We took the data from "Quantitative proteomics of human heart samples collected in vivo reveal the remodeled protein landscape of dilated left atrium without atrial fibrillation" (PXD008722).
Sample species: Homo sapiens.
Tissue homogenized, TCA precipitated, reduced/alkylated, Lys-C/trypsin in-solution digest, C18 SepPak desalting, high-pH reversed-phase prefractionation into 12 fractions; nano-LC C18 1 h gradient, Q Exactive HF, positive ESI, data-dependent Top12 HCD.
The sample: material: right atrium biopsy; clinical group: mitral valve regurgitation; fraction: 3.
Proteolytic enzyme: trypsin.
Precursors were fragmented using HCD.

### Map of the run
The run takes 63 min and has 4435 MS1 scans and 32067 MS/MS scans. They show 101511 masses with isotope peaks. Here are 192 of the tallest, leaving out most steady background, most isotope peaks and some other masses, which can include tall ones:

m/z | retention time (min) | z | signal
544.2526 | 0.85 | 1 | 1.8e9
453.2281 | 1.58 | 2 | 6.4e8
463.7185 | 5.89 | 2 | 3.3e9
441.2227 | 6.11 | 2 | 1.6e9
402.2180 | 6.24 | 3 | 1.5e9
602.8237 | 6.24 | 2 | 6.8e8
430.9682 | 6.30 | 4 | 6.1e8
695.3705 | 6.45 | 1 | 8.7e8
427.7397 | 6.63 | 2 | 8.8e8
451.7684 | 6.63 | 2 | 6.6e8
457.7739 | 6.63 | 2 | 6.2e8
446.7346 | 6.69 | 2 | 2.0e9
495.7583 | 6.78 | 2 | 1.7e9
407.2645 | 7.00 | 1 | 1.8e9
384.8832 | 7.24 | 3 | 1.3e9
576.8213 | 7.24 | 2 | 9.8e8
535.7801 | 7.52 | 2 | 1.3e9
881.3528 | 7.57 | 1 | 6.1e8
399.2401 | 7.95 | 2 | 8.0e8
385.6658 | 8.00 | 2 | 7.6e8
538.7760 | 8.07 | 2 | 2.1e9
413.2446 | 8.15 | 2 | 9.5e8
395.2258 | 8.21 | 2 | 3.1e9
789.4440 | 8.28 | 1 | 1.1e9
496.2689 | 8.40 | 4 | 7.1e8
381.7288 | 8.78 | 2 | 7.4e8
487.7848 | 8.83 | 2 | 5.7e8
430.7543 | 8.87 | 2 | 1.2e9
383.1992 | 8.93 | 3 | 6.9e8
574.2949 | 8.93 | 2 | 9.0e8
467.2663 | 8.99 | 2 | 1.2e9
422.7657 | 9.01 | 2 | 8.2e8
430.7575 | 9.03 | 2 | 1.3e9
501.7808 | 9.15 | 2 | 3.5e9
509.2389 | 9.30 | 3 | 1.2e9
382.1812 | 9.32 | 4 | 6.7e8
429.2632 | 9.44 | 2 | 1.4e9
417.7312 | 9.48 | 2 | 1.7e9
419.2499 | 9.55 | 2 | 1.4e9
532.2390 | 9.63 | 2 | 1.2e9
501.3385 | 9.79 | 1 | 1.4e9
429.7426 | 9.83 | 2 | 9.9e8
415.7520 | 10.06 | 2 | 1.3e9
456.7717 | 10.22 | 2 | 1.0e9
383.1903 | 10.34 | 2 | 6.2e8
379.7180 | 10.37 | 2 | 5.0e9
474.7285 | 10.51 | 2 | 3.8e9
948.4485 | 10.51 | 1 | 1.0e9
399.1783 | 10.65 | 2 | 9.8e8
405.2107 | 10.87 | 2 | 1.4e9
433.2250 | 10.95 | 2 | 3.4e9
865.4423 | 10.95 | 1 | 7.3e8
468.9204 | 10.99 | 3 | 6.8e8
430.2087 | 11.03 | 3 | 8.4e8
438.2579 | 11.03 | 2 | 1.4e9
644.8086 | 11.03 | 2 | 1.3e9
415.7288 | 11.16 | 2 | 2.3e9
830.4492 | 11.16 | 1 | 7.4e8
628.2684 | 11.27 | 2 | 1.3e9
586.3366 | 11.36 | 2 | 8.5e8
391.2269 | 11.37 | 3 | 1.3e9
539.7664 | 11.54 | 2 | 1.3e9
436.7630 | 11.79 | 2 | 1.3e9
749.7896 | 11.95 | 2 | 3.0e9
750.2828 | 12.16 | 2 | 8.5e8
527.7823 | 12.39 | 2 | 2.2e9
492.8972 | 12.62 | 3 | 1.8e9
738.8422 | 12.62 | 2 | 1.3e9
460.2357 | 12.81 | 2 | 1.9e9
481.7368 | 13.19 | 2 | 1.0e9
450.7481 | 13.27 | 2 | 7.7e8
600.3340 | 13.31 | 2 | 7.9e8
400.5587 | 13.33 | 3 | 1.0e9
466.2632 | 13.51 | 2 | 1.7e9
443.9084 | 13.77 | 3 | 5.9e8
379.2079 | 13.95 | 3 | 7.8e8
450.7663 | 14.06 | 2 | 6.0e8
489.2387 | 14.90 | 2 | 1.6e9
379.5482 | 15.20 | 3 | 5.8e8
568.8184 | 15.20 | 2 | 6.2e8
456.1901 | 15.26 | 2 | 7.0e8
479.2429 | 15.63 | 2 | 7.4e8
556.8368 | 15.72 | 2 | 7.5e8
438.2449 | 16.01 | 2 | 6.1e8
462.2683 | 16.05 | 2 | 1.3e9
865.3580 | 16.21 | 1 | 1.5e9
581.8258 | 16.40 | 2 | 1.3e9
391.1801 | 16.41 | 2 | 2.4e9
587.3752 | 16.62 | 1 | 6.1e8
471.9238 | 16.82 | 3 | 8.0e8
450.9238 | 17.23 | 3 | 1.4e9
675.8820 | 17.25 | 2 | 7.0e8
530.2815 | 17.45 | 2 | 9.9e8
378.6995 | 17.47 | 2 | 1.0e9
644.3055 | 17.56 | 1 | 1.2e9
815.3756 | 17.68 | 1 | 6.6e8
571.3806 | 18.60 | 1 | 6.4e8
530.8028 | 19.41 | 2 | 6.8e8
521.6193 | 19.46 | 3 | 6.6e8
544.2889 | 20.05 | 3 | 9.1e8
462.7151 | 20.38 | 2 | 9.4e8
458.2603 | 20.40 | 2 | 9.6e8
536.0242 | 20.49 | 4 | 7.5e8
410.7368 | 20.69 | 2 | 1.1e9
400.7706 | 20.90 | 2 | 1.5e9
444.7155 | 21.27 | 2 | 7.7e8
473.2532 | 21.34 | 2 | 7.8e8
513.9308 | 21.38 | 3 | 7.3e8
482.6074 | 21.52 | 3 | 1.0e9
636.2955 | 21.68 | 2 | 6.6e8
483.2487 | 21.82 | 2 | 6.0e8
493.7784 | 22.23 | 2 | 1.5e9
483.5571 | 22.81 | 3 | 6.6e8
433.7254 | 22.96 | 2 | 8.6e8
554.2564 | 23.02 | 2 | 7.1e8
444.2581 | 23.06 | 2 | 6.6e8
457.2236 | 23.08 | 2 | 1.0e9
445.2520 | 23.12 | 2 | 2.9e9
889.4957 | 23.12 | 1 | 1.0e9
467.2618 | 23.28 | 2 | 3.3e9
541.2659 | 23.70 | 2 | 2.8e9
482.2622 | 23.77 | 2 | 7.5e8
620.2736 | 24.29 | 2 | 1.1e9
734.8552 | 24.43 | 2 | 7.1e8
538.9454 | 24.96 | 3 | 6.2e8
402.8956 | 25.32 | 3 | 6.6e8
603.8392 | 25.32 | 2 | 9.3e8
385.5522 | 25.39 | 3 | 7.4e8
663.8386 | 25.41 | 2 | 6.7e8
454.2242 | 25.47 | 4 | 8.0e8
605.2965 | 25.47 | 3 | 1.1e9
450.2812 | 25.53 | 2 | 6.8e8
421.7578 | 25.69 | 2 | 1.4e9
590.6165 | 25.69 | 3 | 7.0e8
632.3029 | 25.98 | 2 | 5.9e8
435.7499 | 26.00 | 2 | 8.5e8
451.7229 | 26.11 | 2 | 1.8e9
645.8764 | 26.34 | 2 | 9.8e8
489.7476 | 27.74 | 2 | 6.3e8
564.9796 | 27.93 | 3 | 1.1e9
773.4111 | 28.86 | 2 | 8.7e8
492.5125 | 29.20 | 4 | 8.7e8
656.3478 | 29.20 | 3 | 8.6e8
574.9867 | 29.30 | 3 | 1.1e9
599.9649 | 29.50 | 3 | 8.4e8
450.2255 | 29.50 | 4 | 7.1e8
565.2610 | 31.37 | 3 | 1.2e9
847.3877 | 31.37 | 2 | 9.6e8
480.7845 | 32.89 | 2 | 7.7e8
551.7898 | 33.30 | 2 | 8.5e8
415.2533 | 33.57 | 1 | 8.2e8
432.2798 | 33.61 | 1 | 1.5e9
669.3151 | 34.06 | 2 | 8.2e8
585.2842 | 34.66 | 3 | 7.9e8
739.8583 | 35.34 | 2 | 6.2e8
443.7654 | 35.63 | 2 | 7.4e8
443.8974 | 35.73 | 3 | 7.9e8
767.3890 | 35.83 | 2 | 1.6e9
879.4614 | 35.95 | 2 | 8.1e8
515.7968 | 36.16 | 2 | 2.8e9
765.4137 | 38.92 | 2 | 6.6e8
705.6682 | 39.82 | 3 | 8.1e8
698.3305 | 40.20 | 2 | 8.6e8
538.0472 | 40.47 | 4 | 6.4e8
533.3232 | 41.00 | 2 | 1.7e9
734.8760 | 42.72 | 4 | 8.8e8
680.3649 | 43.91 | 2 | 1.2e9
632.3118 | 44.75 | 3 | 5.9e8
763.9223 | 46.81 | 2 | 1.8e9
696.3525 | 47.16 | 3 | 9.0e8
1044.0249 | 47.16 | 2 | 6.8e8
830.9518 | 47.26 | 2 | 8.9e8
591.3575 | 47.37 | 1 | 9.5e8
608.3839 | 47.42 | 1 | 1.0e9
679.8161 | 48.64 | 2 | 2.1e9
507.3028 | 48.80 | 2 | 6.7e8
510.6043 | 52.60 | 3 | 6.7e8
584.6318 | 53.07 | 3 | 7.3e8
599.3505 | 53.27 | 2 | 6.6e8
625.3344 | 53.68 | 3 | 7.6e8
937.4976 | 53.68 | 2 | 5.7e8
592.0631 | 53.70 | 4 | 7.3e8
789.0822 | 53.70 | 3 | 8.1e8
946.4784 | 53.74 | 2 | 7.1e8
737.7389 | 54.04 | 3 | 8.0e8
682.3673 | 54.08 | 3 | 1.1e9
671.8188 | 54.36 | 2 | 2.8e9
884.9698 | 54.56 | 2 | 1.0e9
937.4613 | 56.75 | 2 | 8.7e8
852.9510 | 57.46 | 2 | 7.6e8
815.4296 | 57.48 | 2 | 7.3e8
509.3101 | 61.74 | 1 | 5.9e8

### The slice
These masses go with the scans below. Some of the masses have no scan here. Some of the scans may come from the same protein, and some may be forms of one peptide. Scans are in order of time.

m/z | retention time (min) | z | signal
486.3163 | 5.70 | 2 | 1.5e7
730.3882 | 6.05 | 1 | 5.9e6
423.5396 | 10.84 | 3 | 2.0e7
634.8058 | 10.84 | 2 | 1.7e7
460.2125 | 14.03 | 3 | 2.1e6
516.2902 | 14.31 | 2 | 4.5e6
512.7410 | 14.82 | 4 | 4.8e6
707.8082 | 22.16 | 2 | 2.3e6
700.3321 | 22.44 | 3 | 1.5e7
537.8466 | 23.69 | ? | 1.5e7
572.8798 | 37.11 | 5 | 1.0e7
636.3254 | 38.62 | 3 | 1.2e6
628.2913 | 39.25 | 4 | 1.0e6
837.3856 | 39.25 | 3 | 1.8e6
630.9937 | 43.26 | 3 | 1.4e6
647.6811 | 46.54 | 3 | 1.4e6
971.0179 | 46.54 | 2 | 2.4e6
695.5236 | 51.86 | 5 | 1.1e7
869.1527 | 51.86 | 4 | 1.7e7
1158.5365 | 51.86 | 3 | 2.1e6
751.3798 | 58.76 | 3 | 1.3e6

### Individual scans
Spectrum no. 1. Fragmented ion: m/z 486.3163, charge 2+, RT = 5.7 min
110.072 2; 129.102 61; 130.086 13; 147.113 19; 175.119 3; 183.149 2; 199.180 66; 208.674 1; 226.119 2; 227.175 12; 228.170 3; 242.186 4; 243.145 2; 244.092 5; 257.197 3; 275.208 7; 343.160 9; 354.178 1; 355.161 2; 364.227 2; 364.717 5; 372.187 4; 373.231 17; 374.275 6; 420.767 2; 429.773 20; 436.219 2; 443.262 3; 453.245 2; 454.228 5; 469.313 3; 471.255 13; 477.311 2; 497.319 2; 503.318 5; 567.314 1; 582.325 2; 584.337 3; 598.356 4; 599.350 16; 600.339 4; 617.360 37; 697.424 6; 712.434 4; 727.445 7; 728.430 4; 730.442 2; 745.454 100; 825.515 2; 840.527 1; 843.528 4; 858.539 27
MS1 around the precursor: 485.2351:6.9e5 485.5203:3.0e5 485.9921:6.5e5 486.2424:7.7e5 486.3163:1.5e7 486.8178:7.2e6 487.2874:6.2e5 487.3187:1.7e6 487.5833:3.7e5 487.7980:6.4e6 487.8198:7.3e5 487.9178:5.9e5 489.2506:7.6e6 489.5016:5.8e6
Interpretation: IIKNEVKK
Conf.: 99%
From: Large ribosomal subunit protein eL14 (RPL14, P50914)
Peak assignments: 745.454 -> y6 | 199.180 -> a2 | 129.102 -> y1-H2O | 617.360 -> y5 | 858.539 -> y7 | 429.773 -> y7^2 | 147.113 -> y1 | 373.231 -> y6^2 | 599.350 -> y5-H2O | 130.086 -> y1-NH3 | 471.255 -> internal-KNEV | 227.175 -> b2 | 343.160 -> internal-NEV | 275.208 -> y2 | 727.445 -> y6-H2O | 374.275 -> y3 | 697.424 -> b6 | 364.717 -> y6-NH3^2 | 244.092 -> internal-NE | 503.318 -> y4 | 728.430 -> y6-NH3 | 372.187 -> internal-KNE | 598.356 -> b5 | 242.186 -> internal-IK | 600.339 -> y5-NH3 | 228.170 -> internal-VK | 469.313 -> b4 | 257.197 -> y2-H2O | 243.145 -> internal-KN | 477.311 -> precursor-H2O^2 | 825.515 -> b7 | 364.227 -> y6-H2O^2 | 420.767 -> y7-H2O^2 | 840.527 -> y7-H2O | 354.178 -> internal-KNE-H2O

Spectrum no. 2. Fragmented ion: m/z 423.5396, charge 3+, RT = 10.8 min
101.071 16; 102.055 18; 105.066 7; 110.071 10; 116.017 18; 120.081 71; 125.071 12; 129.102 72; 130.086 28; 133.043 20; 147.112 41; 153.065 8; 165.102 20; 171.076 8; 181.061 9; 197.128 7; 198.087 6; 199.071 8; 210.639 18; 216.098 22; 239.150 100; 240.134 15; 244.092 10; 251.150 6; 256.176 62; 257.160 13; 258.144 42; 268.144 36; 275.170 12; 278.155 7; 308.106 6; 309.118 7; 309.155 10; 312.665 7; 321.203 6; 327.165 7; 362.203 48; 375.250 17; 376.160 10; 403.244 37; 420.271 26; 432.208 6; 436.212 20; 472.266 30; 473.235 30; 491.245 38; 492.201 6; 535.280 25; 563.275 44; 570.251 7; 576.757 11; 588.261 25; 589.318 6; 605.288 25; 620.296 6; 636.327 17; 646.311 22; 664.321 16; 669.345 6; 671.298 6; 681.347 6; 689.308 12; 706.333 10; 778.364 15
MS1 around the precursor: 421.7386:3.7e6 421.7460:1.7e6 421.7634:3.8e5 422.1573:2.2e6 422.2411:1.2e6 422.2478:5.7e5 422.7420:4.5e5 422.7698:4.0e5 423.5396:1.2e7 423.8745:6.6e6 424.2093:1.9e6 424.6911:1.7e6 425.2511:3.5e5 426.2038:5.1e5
Interpretation: VRFC(cam)TNESQK
Conf.: 99%
From: Phospholysine phosphohistidine inorganic pyrophosphate phosphatase (LHPP, Q9H008)
Peak assignments: 239.150 -> b2-NH3 | 129.102 -> y1-H2O | 120.081 -> b2-NH3^2 | 256.176 -> b2 | 362.203 -> y3 | 563.275 -> b4 | 258.144 -> y2-NH3 | 147.112 -> y1 | 491.245 -> y4 | 403.244 -> b3 | 473.235 -> y4-H2O | 130.086 -> y1-NH3 | 588.261 -> y5-NH3 | 535.280 -> a4 | 605.288 -> y5 | 646.311 -> b5-H2O | 216.098 -> internal-TN | 133.043 -> Imm-C(cam) | 102.055 -> Imm-E | 375.250 -> a3 | 636.327 -> a5 | 664.321 -> b5 | 101.071 -> Imm-Q | 778.364 -> b6 | 257.160 -> y2-H2O | 689.308 -> y6-NH3 | 275.170 -> y2 | 576.757 -> y9-NH3^2 | 244.092 -> internal-NE | 706.333 -> y6 | 198.087 -> internal-TN-H2O | 308.106 -> internal-FC(cam)

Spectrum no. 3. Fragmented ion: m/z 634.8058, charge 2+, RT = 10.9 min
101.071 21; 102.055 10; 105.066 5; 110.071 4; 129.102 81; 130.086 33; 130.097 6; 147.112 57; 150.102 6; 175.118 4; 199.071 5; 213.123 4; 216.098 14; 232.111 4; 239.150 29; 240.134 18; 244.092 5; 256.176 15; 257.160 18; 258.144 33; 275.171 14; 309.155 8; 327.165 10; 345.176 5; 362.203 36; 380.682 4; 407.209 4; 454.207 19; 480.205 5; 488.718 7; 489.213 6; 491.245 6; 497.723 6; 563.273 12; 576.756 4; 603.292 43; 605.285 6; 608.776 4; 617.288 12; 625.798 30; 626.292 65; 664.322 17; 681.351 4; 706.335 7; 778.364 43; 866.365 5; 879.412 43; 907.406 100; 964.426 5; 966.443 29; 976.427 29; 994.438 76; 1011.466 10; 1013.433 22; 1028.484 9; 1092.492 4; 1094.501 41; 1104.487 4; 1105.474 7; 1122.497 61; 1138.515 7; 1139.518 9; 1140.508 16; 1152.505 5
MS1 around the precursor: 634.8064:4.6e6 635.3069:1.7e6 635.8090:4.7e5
The same neutral mass as scan 2, in a different charge state and at about the same time. The peaks in common include scan 2's b5, b6, y1, y2, y3, y4, y5 and y6.
Interpretation: VRFC(cam)TNESQK
Conf.: 99%
From: Phospholysine phosphohistidine inorganic pyrophosphate phosphatase (LHPP, Q9H008)
Peak assignments: 907.406 -> b7 | 129.102 -> y1-H2O | 994.438 -> b8 | 626.292 -> precursor-NH3^2 | 1122.497 -> b9 | 147.112 -> y1 | 879.412 -> a7 | 778.364 -> b6 | 1094.501 -> a9 | 362.203 -> y3 | 130.086 -> y1-NH3 | 258.144 -> y2-NH3 | 625.798 -> precursor-H2O^2 | 966.443 -> a8 | 239.150 -> b2-NH3 | 976.427 -> b8-H2O | 1013.433 -> y8 | 101.071 -> Imm-Q | 454.207 -> b7^2 | 257.160 -> y2-H2O | 664.322 -> b5 | 256.176 -> b2 | 275.171 -> y2 | 216.098 -> internal-TN | 563.273 -> b4 | 102.055 -> Imm-E | 488.718 -> b8-H2O^2 | 706.335 -> y6 | 1105.474 -> b9-NH3 | 491.245 -> y4 | 489.213 -> b8-NH3^2 | 497.723 -> b8^2 | 605.285 -> y5 | 866.365 -> y7 | 345.176 -> y3-NH3 | 1152.505 -> y9-NH3 | 244.092 -> internal-NE | 380.682 -> b6-H2O^2 | 576.756 -> y9-NH3^2 | 1104.487 -> b9-H2O

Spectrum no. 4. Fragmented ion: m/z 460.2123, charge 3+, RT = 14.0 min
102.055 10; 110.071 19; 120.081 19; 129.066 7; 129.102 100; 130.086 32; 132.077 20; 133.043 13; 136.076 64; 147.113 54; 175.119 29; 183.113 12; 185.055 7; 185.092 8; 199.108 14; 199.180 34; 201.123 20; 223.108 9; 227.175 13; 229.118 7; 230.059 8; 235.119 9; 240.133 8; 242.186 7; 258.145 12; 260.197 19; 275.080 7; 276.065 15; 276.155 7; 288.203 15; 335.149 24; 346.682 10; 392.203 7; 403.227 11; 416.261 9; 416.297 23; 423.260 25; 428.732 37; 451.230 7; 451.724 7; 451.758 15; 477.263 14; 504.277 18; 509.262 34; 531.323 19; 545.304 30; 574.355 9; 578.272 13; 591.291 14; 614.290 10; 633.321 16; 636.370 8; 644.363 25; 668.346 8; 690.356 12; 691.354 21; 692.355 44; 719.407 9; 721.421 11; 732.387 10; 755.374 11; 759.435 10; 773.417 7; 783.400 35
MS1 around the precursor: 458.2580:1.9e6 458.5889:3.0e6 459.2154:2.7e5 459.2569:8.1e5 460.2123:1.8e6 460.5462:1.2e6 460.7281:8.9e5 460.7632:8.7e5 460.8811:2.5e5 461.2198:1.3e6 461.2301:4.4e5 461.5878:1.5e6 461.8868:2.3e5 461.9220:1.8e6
Interpretation: NC(cam)SPHM(ox)NVYLK
Conf.: 99%
From: Bis(5'-adenosyl)-triphosphatase ENPP4 (ENPP4, Q9Y6X5)
Peak assignments: 129.102 -> y1-H2O | 136.076 -> Imm-Y | 147.113 -> y1 | 783.400 -> y6 | 509.262 -> y8^2 | 130.086 -> y1-NH3 | 423.260 -> y3 | 110.071 -> Imm-H | 260.197 -> y2 | 477.263 -> y8-CH4SO^2 | 133.043 -> Imm-C(cam) | 719.407 -> y6-CH4SO | 636.370 -> y5 | 275.080 -> b2 | 392.203 -> y6^2 | 242.186 -> y2-H2O

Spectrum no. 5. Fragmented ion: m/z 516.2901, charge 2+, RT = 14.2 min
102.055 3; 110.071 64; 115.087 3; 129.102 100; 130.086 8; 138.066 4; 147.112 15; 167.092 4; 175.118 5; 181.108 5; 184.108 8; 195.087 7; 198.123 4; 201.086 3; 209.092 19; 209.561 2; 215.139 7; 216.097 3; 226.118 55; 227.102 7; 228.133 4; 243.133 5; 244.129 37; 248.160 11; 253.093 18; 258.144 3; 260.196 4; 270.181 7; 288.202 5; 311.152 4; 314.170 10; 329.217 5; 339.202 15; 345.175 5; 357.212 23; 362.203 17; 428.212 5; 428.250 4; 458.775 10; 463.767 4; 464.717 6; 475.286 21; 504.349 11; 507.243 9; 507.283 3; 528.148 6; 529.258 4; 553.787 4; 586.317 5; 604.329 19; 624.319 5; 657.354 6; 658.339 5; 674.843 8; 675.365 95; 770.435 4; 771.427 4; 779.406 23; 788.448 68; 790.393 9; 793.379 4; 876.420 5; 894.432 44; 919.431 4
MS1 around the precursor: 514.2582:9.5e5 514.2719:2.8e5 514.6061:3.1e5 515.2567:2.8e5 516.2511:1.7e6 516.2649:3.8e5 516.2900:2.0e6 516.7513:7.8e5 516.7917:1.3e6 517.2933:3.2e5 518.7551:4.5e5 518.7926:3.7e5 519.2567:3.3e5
Interpretation: DKIAELNTK
Conf.: 99%
From: Dystonin (DST, Q03001)
Peak assignments: 129.102 -> y1-H2O | 675.365 -> y6 | 788.448 -> y7 | 226.118 -> b2-H2O | 244.129 -> b2 | 357.212 -> b3 | 475.286 -> y4 | 604.329 -> y5 | 362.203 -> y3 | 147.112 -> y1 | 339.202 -> b3-H2O | 248.160 -> y2 | 458.775 -> y8^2 | 314.170 -> internal-IAE | 130.086 -> y1-NH3 | 227.102 -> b2-NH3 | 215.139 -> internal-EL-CO | 657.354 -> y6-H2O | 345.175 -> y3-NH3 | 329.217 -> a3 | 428.212 -> internal-AELN | 658.339 -> y6-NH3 | 586.317 -> y5-H2O | 243.133 -> internal-EL | 770.435 -> y7-H2O | 228.133 -> internal-LN | 428.250 -> b4 | 771.427 -> y7-NH3 | 102.055 -> Imm-E | 201.086 -> internal-AE | 216.097 -> internal-NT | 507.283 -> precursor-H2O^2

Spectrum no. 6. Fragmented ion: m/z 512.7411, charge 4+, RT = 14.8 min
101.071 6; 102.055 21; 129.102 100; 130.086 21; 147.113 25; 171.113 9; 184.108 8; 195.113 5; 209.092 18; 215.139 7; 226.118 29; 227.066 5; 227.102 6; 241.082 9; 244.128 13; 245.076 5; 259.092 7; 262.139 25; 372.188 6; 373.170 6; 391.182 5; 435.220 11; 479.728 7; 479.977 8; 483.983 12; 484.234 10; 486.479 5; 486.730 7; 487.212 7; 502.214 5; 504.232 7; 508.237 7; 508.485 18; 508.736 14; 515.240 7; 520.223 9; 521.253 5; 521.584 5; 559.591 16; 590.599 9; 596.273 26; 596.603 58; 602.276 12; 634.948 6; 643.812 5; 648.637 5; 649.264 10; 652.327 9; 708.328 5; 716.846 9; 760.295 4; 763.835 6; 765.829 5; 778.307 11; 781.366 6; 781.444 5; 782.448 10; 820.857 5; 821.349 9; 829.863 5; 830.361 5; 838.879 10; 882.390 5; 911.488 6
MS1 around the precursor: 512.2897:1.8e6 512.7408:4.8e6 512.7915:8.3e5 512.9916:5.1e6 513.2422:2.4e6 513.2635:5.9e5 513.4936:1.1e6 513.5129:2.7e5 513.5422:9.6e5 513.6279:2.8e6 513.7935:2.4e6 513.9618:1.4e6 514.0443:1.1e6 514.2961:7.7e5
Interpretation: not identified

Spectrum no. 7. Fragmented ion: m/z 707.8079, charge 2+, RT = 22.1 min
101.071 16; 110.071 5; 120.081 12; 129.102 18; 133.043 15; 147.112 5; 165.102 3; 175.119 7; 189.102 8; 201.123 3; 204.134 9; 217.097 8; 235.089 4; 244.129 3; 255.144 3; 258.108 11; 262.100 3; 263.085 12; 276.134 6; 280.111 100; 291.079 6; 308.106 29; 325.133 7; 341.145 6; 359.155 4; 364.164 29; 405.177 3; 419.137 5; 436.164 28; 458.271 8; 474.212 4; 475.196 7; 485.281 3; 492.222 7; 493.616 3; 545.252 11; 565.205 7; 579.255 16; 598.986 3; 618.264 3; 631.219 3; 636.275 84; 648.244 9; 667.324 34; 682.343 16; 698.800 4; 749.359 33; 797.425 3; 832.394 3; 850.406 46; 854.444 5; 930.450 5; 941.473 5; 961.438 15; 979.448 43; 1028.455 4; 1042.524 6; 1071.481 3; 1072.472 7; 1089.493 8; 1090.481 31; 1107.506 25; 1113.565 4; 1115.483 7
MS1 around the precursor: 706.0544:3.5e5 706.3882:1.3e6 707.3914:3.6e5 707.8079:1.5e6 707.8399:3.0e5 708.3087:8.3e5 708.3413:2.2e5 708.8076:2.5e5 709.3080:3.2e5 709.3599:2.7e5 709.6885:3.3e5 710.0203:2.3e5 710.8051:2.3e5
Interpretation: C(cam)FQETIGSQC(cam)GK
Conf.: 99%
From: Latent-transforming growth factor beta-binding protein 1 (LTBP1, Q14766)
Peak assignments: 280.111 -> a2 | 636.275 -> y6 | 850.406 -> y8 | 979.448 -> y9 | 749.359 -> y7 | 1090.481 -> y10-NH3 | 308.106 -> b2 | 364.164 -> y3 | 436.164 -> b3 | 1107.506 -> y10 | 129.102 -> y1-H2O | 101.071 -> Imm-Q | 579.255 -> y5 | 133.043 -> a1 | 961.438 -> y9-H2O | 120.081 -> Imm-F | 258.108 -> internal-QE | 545.252 -> y10-H2O^2 | 648.244 -> b5-H2O | 204.134 -> y2 | 1089.493 -> y10-H2O | 475.196 -> y4-NH3 | 492.222 -> y4 | 565.205 -> b4 | 341.145 -> internal-QET-H2O | 276.134 -> internal-FQ | 147.112 -> y1 | 419.137 -> b3-NH3 | 359.155 -> internal-QET | 474.212 -> y4-H2O | 698.800 -> precursor-H2O^2 | 618.264 -> y6-H2O | 832.394 -> y8-H2O | 405.177 -> internal-FQE

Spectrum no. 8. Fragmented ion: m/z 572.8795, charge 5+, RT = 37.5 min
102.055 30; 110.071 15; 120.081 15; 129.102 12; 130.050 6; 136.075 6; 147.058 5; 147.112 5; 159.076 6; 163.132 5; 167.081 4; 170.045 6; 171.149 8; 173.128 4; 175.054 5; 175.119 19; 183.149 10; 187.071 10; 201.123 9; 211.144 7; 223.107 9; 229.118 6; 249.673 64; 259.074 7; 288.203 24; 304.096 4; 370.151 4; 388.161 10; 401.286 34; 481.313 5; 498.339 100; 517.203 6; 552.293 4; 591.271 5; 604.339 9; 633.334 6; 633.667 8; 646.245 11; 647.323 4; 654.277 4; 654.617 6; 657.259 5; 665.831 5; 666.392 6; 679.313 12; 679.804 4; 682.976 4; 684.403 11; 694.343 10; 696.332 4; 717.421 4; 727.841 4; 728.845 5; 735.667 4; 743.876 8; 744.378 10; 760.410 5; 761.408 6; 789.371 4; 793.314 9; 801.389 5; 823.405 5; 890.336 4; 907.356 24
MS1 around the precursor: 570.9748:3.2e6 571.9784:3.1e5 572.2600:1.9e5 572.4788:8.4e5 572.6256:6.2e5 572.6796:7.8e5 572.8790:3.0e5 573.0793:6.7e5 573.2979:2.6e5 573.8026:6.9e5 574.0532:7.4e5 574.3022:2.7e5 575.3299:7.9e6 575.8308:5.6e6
Interpretation: unknown

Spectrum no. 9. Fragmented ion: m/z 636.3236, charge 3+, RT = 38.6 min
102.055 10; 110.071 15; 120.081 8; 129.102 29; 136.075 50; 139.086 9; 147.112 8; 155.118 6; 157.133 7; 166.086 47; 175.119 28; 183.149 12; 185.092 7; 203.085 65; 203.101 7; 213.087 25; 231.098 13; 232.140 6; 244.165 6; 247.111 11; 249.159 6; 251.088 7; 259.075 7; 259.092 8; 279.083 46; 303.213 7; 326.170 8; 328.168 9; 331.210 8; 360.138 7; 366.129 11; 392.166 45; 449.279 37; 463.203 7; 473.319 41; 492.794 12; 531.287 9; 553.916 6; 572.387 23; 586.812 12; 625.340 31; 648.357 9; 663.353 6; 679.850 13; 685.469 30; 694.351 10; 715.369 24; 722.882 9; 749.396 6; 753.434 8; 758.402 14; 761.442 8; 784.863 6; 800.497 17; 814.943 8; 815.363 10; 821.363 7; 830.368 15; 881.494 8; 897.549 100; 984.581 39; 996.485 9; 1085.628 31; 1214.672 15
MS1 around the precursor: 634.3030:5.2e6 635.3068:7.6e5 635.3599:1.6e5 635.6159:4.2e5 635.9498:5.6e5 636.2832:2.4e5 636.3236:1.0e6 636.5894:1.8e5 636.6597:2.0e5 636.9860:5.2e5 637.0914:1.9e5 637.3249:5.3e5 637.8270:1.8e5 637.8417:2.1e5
Interpretation: M(ox)MLATEETSPDLVGIKR
Conf.: 65%
Competing matches: MM(ox)LATEETSPDLVGIKR (30%)
Same sequence; the site is what is uncertain.
From: Dystonin (DST, Q03001)
Peak assignments under the best match: 897.549 -> y8 | 279.083 -> b2 | 392.166 -> b3 | 473.319 -> y4 | 984.581 -> y9 | 449.279 -> y8^2 | 1085.628 -> y10 | 685.469 -> y6 | 175.119 -> y1 | 213.087 -> internal-PD | 572.387 -> y5 | 800.497 -> y7 | 1214.672 -> y11 | 758.402 -> y14^2 | 231.098 -> internal-TE | 492.794 -> y9^2 | 102.055 -> Imm-E | 328.168 -> b3-CH4SO | 722.882 -> y13^2 | 814.943 -> y15^2 | 259.092 -> internal-EE | 326.170 -> internal-PDL | 251.088 -> a2 | 303.213 -> y2 | 203.101 -> internal-TE-CO | 185.092 -> internal-SP | 360.138 -> internal-TEE | 463.203 -> b4 | 749.396 -> y14-H2O^2 | 663.353 -> y12-H2O^2

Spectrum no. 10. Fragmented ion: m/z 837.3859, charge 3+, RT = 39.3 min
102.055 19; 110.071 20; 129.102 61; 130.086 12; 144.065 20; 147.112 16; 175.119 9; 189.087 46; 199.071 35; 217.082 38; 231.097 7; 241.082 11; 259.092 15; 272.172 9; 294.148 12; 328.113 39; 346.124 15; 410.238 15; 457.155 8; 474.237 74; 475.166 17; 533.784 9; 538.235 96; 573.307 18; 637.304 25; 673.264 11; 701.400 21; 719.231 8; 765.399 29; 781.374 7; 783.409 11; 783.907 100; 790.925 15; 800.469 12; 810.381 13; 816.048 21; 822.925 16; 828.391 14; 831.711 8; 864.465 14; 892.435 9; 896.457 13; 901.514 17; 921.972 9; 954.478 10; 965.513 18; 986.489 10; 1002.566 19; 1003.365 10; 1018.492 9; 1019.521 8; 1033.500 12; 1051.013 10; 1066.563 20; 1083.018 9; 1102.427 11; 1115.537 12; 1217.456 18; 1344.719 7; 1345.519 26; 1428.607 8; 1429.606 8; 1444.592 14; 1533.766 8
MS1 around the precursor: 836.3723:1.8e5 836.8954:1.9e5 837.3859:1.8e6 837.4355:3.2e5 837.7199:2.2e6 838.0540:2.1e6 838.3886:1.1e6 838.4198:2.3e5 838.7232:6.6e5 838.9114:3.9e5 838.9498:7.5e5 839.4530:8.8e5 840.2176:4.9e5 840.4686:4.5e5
Interpretation: DTEEEDFHVDQVTTVKVPM(ox)M(ox)K
Conf.: 99%
From: Alpha-1-antitrypsin (SERPINA1, P01009)
Peak assignments: 538.235 -> y4 | 474.237 -> y4-CH4SO | 129.102 -> y1-H2O | 189.087 -> a2 | 328.113 -> b3-H2O | 217.082 -> b2 | 199.071 -> b2-H2O | 765.399 -> y6 | 1345.519 -> b11 | 637.304 -> y5 | 701.400 -> y6-CH4SO | 816.048 -> precursor-CH4SO^3 | 110.071 -> Imm-H | 1066.563 -> y9 | 102.055 -> Imm-E | 1002.566 -> y9-CH4SO | 965.513 -> y8 | 573.307 -> y5-CH4SO | 1217.456 -> b10 | 475.166 -> b4 | 901.514 -> y8-CH4SO | 147.112 -> y1 | 822.925 -> y14^2 | 259.092 -> internal-EE | 346.124 -> b3 | 790.925 -> y14-CH4SO^2 | 864.465 -> y7 | 1444.592 -> b12 | 896.457 -> y15^2 | 800.469 -> y7-CH4SO | 130.086 -> y1-NH3 | 294.148 -> y2 | 241.082 -> internal-EE-H2O | 673.264 -> b11^2 | 1102.427 -> b9 | 1051.013 -> y18-CH4SO^2 | 1003.365 -> b8 | 986.489 -> y17-CH4SO^2 | 1018.492 -> y17^2 | 533.784 -> y9^2 | 1083.018 -> y18^2 | 457.155 -> b4-H2O | 831.711 -> precursor-NH3^3 | 719.231 -> b6 | 1344.719 -> y12-CH4SO | 231.097 -> internal-TE

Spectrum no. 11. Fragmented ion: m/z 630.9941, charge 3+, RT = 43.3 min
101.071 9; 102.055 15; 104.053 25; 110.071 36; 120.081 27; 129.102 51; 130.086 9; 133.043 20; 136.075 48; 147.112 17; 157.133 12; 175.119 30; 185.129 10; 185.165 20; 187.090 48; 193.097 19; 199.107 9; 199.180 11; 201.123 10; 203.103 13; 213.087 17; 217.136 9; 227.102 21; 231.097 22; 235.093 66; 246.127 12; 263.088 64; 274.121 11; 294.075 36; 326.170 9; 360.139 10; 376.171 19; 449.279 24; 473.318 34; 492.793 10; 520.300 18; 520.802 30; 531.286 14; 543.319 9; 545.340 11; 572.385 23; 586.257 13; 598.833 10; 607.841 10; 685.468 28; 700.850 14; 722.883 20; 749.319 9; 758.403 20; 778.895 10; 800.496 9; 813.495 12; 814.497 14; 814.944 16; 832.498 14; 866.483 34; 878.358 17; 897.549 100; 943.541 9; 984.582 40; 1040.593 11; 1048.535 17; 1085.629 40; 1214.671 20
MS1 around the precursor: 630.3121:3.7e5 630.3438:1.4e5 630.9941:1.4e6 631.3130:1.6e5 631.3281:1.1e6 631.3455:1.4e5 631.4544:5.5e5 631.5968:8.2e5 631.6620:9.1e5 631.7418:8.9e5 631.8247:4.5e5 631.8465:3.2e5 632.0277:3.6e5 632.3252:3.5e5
Interpretation: MMLATEETSPDLVGIKR
Conf.: 99%
From: Dystonin (DST, Q03001)
Peak assignments: 897.549 -> y8 | 235.093 -> a2 | 263.088 -> b2 | 984.582 -> y9 | 1085.629 -> y10 | 473.318 -> y4 | 175.119 -> y1 | 685.468 -> y6 | 104.053 -> Imm-M | 449.279 -> y8^2 | 572.385 -> y5 | 231.097 -> internal-TE | 722.883 -> y13^2 | 1214.671 -> y11 | 758.403 -> y14^2 | 376.171 -> b3 | 213.087 -> internal-PD | 814.944 -> y15^2 | 102.055 -> Imm-E | 203.103 -> internal-TE-CO | 157.133 -> internal-LA-CO | 598.833 -> y11-H2O^2 | 607.841 -> y11^2 | 185.129 -> internal-LA | 492.793 -> y9^2 | 360.139 -> internal-TEE | 800.496 -> y7 | 543.319 -> y10^2 | 326.170 -> internal-PDL

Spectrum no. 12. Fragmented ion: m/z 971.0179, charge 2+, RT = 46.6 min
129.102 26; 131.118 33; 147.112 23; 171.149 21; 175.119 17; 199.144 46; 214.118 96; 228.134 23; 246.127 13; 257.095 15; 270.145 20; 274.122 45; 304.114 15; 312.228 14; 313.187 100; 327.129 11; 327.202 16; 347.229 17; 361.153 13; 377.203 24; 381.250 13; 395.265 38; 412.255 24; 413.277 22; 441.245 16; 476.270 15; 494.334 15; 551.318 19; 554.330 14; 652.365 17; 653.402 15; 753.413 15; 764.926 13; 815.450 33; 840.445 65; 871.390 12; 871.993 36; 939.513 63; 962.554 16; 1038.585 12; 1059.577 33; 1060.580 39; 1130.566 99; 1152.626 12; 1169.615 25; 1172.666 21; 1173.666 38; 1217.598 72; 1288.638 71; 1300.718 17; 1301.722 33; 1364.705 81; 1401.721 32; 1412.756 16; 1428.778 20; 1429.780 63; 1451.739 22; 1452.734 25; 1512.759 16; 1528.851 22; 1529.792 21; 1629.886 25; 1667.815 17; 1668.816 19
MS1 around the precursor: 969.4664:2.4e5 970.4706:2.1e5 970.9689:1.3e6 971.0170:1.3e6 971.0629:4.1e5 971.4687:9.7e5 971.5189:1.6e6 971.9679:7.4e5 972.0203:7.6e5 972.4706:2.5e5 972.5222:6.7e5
Interpretation: VNVVQLASPSENNLVTEK
Conf.: 99%
From: Dystonin (DST, Q03001)
Peak assignments: 313.187 -> b3 | 1130.566 -> y10 | 214.118 -> b2 | 1217.598 -> y11 | 1288.638 -> y12 | 1401.721 -> y13 | 129.102 -> y1-H2O | 377.203 -> y3 | 412.255 -> b4 | 147.112 -> y1 | 1529.792 -> y14 | 327.202 -> internal-VVQ | 441.245 -> internal-NVVQ | 1512.759 -> y14-NH3 | 476.270 -> y4 | 653.402 -> b6
Probably co-isolated: LC(cam)SESPDNVVSTTGFSIK (2+), giving 274.122 -> b2 | 347.229 -> y3 | 361.153 -> b3 | 551.318 -> y5 | 652.365 -> y6 | 753.413 -> y7 | 840.445 -> y8 | 939.513 -> y9 | 1038.585 -> y10 | 1152.626 -> y11 | 1364.705 -> y13 | 1451.739 -> y14 | 1667.815 -> y16

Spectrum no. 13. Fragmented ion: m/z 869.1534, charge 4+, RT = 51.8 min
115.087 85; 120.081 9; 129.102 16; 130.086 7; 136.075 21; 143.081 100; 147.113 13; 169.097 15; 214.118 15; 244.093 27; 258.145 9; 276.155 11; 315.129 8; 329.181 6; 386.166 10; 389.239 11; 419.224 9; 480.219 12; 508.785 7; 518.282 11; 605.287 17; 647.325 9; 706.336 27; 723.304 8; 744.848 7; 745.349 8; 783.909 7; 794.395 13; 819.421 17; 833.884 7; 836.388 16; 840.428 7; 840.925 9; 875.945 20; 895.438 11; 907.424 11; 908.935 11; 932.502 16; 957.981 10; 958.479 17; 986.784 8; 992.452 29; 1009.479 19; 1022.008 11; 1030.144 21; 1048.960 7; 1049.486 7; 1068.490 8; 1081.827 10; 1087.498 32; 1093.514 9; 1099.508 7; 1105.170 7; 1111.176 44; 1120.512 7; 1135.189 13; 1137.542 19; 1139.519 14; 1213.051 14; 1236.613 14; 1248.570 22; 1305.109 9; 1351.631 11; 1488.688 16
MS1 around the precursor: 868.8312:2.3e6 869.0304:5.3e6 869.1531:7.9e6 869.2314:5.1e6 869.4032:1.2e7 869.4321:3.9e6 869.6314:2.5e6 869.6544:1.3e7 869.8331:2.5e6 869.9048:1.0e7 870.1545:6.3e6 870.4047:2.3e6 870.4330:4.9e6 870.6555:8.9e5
Interpretation: AAAGDLGGDHLAFSC(cam)DVAKEHDVQNTFEELEK
Conf.: 99%
From: 3-oxoacyl-[acyl-carrier-protein] reductase (CBR4, Q8N4T8)
Peak assignments: 143.081 -> b2 | 115.087 -> a2 | 1111.176 -> y30^3 | 1087.498 -> y29^3 | 992.452 -> y26^3 | 244.093 -> internal-AGD | 1248.570 -> y21^2 | 1030.144 -> y27^3 | 1009.479 -> y8 | 1137.542 -> y9 | 958.479 -> y16^2 | 129.102 -> y1-H2O | 1488.688 -> y12 | 214.118 -> b3 | 1236.613 -> y10 | 1139.519 -> y19^2 | 1213.051 -> y20^2 | 794.395 -> y6 | 147.113 -> y1 | 480.219 -> internal-HDVQ | 389.239 -> y3 | 895.438 -> y7 | 1351.631 -> y11 | 908.935 -> y15^2 | 518.282 -> y4 | 276.155 -> y2 | 386.166 -> b5 | 258.145 -> y2-H2O | 120.081 -> Imm-F | 1305.109 -> y22^2 | 647.325 -> y5 | 1068.490 -> y28^3 | 315.129 -> internal-AAGD | 745.349 -> y12^2+i | 1120.512 -> y9-NH3 | 130.086 -> y1-NH3 | 744.848 -> y12^2 | 329.181 -> internal-AKE

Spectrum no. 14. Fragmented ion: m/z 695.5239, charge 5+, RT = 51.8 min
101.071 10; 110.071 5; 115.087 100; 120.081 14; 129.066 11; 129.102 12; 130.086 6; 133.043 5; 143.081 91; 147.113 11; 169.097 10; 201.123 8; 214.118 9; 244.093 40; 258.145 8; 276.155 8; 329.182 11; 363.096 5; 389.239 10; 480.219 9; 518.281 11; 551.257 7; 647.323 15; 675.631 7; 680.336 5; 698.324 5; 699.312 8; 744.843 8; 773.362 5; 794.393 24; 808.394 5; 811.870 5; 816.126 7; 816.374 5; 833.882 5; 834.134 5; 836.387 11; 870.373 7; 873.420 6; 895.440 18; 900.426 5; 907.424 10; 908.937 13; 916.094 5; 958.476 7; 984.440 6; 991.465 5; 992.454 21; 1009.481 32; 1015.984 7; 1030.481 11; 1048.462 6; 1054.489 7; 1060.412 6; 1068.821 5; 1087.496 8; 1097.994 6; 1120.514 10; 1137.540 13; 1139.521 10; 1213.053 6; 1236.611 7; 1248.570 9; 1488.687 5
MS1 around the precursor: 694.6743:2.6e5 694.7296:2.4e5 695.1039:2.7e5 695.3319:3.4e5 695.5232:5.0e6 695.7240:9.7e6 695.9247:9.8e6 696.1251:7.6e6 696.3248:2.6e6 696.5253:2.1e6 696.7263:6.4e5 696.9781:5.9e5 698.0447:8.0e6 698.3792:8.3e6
The same neutral mass as scan 13, at another charge and at about the same time. Shared peaks include scan 13's y12, y15^2, y16^2, y19^2, y20^2, y21^2, y26^3 and y29^3.
Interpretation: AAAGDLGGDHLAFSC(cam)DVAKEHDVQNTFEELEK
Conf.: 99%
From: 3-oxoacyl-[acyl-carrier-protein] reductase (CBR4, Q8N4T8)
Peak assignments: 115.087 -> a2 | 143.081 -> b2 | 244.093 -> internal-AGD | 1009.481 -> y8 | 794.393 -> y6 | 992.454 -> y26^3 | 895.440 -> y7 | 647.323 -> y5 | 120.081 -> Imm-F | 1137.540 -> y9 | 908.937 -> y15^2 | 129.102 -> y1-H2O | 147.113 -> y1 | 129.066 -> internal-AG | 329.182 -> internal-AKE | 518.281 -> y4 | 1120.514 -> y9-NH3 | 101.071 -> Imm-Q | 1139.521 -> y19^2 | 389.239 -> y3 | 1248.570 -> y21^2 | 480.219 -> internal-HDVQ | 214.118 -> b3 | 276.155 -> y2 | 258.145 -> y2-H2O | 1087.496 -> y29^3 | 1015.984 -> y17^2 | 958.476 -> y16^2 | 1236.611 -> y10 | 1213.053 -> y20^2 | 130.086 -> y1-NH3 | 984.440 -> b20-H2O^2 | 873.420 -> y14^2 | 110.071 -> Imm-H | 900.426 -> y15-NH3^2 | 133.043 -> Imm-C(cam) | 363.096 -> internal-SC(cam)D | 991.465 -> y8-H2O | 916.094 -> y23^3 | 1488.687 -> y12

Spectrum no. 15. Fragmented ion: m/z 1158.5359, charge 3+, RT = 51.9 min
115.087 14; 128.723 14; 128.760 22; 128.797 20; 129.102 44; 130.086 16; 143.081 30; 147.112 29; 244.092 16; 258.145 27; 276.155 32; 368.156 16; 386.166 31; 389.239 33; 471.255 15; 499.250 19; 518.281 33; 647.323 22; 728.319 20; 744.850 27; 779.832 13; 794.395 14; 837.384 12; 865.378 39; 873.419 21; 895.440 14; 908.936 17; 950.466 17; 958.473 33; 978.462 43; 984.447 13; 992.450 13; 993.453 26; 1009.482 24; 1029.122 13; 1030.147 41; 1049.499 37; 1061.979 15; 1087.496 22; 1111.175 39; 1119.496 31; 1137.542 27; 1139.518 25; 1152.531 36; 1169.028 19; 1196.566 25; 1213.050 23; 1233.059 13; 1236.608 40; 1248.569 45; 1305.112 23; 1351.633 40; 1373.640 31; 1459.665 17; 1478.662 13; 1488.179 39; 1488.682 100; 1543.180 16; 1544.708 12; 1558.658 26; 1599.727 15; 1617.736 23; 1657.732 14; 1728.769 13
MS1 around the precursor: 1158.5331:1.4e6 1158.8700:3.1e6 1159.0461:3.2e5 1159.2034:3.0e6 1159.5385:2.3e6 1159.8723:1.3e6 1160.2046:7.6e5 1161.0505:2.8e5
The same neutral mass as scan 13, at another charge and at about the same time. Recurring here: that scan's y12^2, y15^2, y16^2, y19^2, y20^2, y21^2, y22^2 and y30^3.
Interpretation: AAAGDLGGDHLAFSC(cam)DVAKEHDVQNTFEELEK
Conf.: 99%
From: 3-oxoacyl-[acyl-carrier-protein] reductase (CBR4, Q8N4T8)
Peak assignments: 1488.682 -> y12 | 1248.569 -> y21^2 | 129.102 -> y1-H2O | 978.462 -> b11 | 1236.608 -> y10 | 1351.633 -> y11 | 1111.175 -> y30^3 | 865.378 -> b10 | 1488.179 -> y26^2 | 1049.499 -> b12 | 1152.531 -> precursor-H2O^3 | 389.239 -> y3 | 958.473 -> y16^2 | 518.281 -> y4 | 276.155 -> y2 | 386.166 -> b5 | 1119.496 -> b22^2 | 1373.640 -> y23^2 | 143.081 -> b2 | 147.112 -> y1 | 258.145 -> y2-H2O | 744.850 -> y12^2 | 1137.542 -> y9 | 1558.658 -> b16 | 993.453 -> b20^2 | 1196.566 -> b13 | 1139.518 -> y19^2 | 1009.482 -> y8 | 1213.050 -> y20^2 | 1305.112 -> y22^2 | 1617.736 -> y13 | 647.323 -> y5 | 1087.496 -> y18-NH3^2 | 873.419 -> y14^2 | 728.319 -> b9 | 499.250 -> b6 | 1169.028 -> b23^2 | 908.936 -> y15^2 | 1459.665 -> y25^2 | 950.466 -> a11 | 1543.180 -> b29^2 | 368.156 -> b5-H2O | 130.086 -> y1-NH3 | 244.092 -> internal-AGD | 1061.979 -> b21^2 | 471.255 -> a6 | 1599.727 -> b30^2 | 794.395 -> y6 | 1657.732 -> b17 | 115.087 -> a2 | 895.440 -> y7 | 984.447 -> b20-H2O^2 | 1478.662 -> b28^2 | 992.450 -> y8-NH3 | 779.832 -> b16^2 | 1728.769 -> b18 | 1233.059 -> b24^2 | 837.384 -> a10 | 1544.708 -> y27^2

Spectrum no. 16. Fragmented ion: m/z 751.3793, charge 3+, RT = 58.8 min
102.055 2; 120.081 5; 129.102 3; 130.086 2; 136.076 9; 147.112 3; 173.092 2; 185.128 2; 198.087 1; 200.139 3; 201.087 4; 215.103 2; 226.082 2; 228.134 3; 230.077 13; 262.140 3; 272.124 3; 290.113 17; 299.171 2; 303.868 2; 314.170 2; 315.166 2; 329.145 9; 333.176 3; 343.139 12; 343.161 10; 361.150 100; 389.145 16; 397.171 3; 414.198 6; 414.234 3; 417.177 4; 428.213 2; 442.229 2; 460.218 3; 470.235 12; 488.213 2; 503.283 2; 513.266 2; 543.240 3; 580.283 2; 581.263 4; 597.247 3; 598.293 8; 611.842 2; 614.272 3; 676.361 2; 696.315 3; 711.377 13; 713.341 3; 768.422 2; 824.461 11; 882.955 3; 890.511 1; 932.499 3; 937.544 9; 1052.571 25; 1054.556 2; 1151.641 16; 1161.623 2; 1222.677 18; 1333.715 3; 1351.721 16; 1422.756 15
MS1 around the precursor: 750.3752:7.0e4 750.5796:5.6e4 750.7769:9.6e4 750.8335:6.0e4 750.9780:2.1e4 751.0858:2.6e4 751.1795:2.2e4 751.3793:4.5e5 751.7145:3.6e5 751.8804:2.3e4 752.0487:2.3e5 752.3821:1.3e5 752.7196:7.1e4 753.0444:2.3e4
Interpretation: AD(-h2o)GYVDNLAEAVDLLLQHADK
Conf.: 85%
From: Phospholysine phosphohistidine inorganic pyrophosphate phosphatase (LHPP, Q9H008)
Peak assignments: 361.150 -> a4 | 1052.571 -> y9 | 1222.677 -> y11 | 389.145 -> b4 | 1351.721 -> y12 | 1151.641 -> y10 | 1422.756 -> y13 | 711.377 -> y6 | 230.077 -> internal-DN | 470.235 -> y4 | 824.461 -> y7 | 343.161 -> internal-DNL | 329.145 -> internal-VDN | 937.544 -> y8 | 136.076 -> Imm-Y | 598.293 -> y5 | 414.198 -> internal-DNLA | 581.263 -> y5-NH3 | 417.177 -> internal-D(-h2o)GYV | 201.087 -> internal-AE | 228.134 -> internal-NL | 272.124 -> internal-AEA | 333.176 -> y3 | 200.139 -> internal-NL-CO | 129.102 -> y1-H2O | 932.499 -> y17^2 | 1333.715 -> y12-H2O | 262.140 -> y2 | 882.955 -> y16^2 | 460.218 -> a5 | 147.112 -> y1 | 768.422 -> y14^2 | 580.283 -> y5-H2O | 676.361 -> y12^2 | 488.213 -> b5 | 442.229 -> internal-VDNL | 226.082 -> b3 | 299.171 -> internal-NLA | 215.103 -> internal-VD | 611.842 -> y11^2 | 315.166 -> y3-H2O | 185.128 -> internal-LA | 314.170 -> internal-LAE | 130.086 -> y1-NH3 | 173.092 -> internal-AE-CO | 428.213 -> internal-NLAE | 102.055 -> Imm-E | 198.087 -> a3

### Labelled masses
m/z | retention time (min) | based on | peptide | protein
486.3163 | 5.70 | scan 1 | IIKNEVKK | RPL14
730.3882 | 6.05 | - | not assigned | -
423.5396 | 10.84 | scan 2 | VRFC(cam)TNESQK | LHPP
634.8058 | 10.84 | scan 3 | VRFC(cam)TNESQK | LHPP
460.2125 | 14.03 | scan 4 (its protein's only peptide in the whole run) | NC(cam)SPHM(ox)NVYLK | ENPP4 (rests on one peptide)
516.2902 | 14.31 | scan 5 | DKIAELNTK | DST
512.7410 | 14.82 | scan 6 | not assigned | -
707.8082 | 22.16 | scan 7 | C(cam)FQETIGSQC(cam)GK | LTBP1
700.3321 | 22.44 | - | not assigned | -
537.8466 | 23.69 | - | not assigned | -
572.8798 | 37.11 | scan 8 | not assigned | -
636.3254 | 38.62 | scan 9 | M(ox)MLATEETSPDLVGIKR (site uncertain) | DST
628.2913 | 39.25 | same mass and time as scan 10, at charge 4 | DTEEEDFHVDQVTTVKVPM(ox)M(ox)K | SERPINA1
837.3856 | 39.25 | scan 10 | DTEEEDFHVDQVTTVKVPM(ox)M(ox)K | SERPINA1
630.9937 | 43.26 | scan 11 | MMLATEETSPDLVGIKR | DST
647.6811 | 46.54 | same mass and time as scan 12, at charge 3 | VNVVQLASPSENNLVTEK | DST
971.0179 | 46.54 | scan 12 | VNVVQLASPSENNLVTEK | DST
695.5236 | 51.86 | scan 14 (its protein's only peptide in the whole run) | AAAGDLGGDHLAFSC(cam)DVAKEHDVQNTFEELEK | CBR4 (rests on one peptide)
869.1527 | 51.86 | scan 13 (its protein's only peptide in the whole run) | AAAGDLGGDHLAFSC(cam)DVAKEHDVQNTFEELEK | CBR4 (rests on one peptide)
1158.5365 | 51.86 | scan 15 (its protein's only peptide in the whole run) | AAAGDLGGDHLAFSC(cam)DVAKEHDVQNTFEELEK | CBR4 (rests on one peptide)
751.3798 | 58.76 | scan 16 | AD(-h2o)GYVDNLAEAVDLLLQHADK | LHPP

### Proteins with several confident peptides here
- Scans 2, 3 and 16: 2 peptides of Phospholysine phosphohistidine inorganic pyrophosphate phosphatase (LHPP, Q9H008). These scans cover residues 50-59 and 250-270 of its 270 residues.
- Scans 5, 9, 11 and 12: 3 peptides of Dystonin (DST, Q03001). These scans cover residues 2664-2681, 4503-4511 and 5237-5253 of its 7570 residues.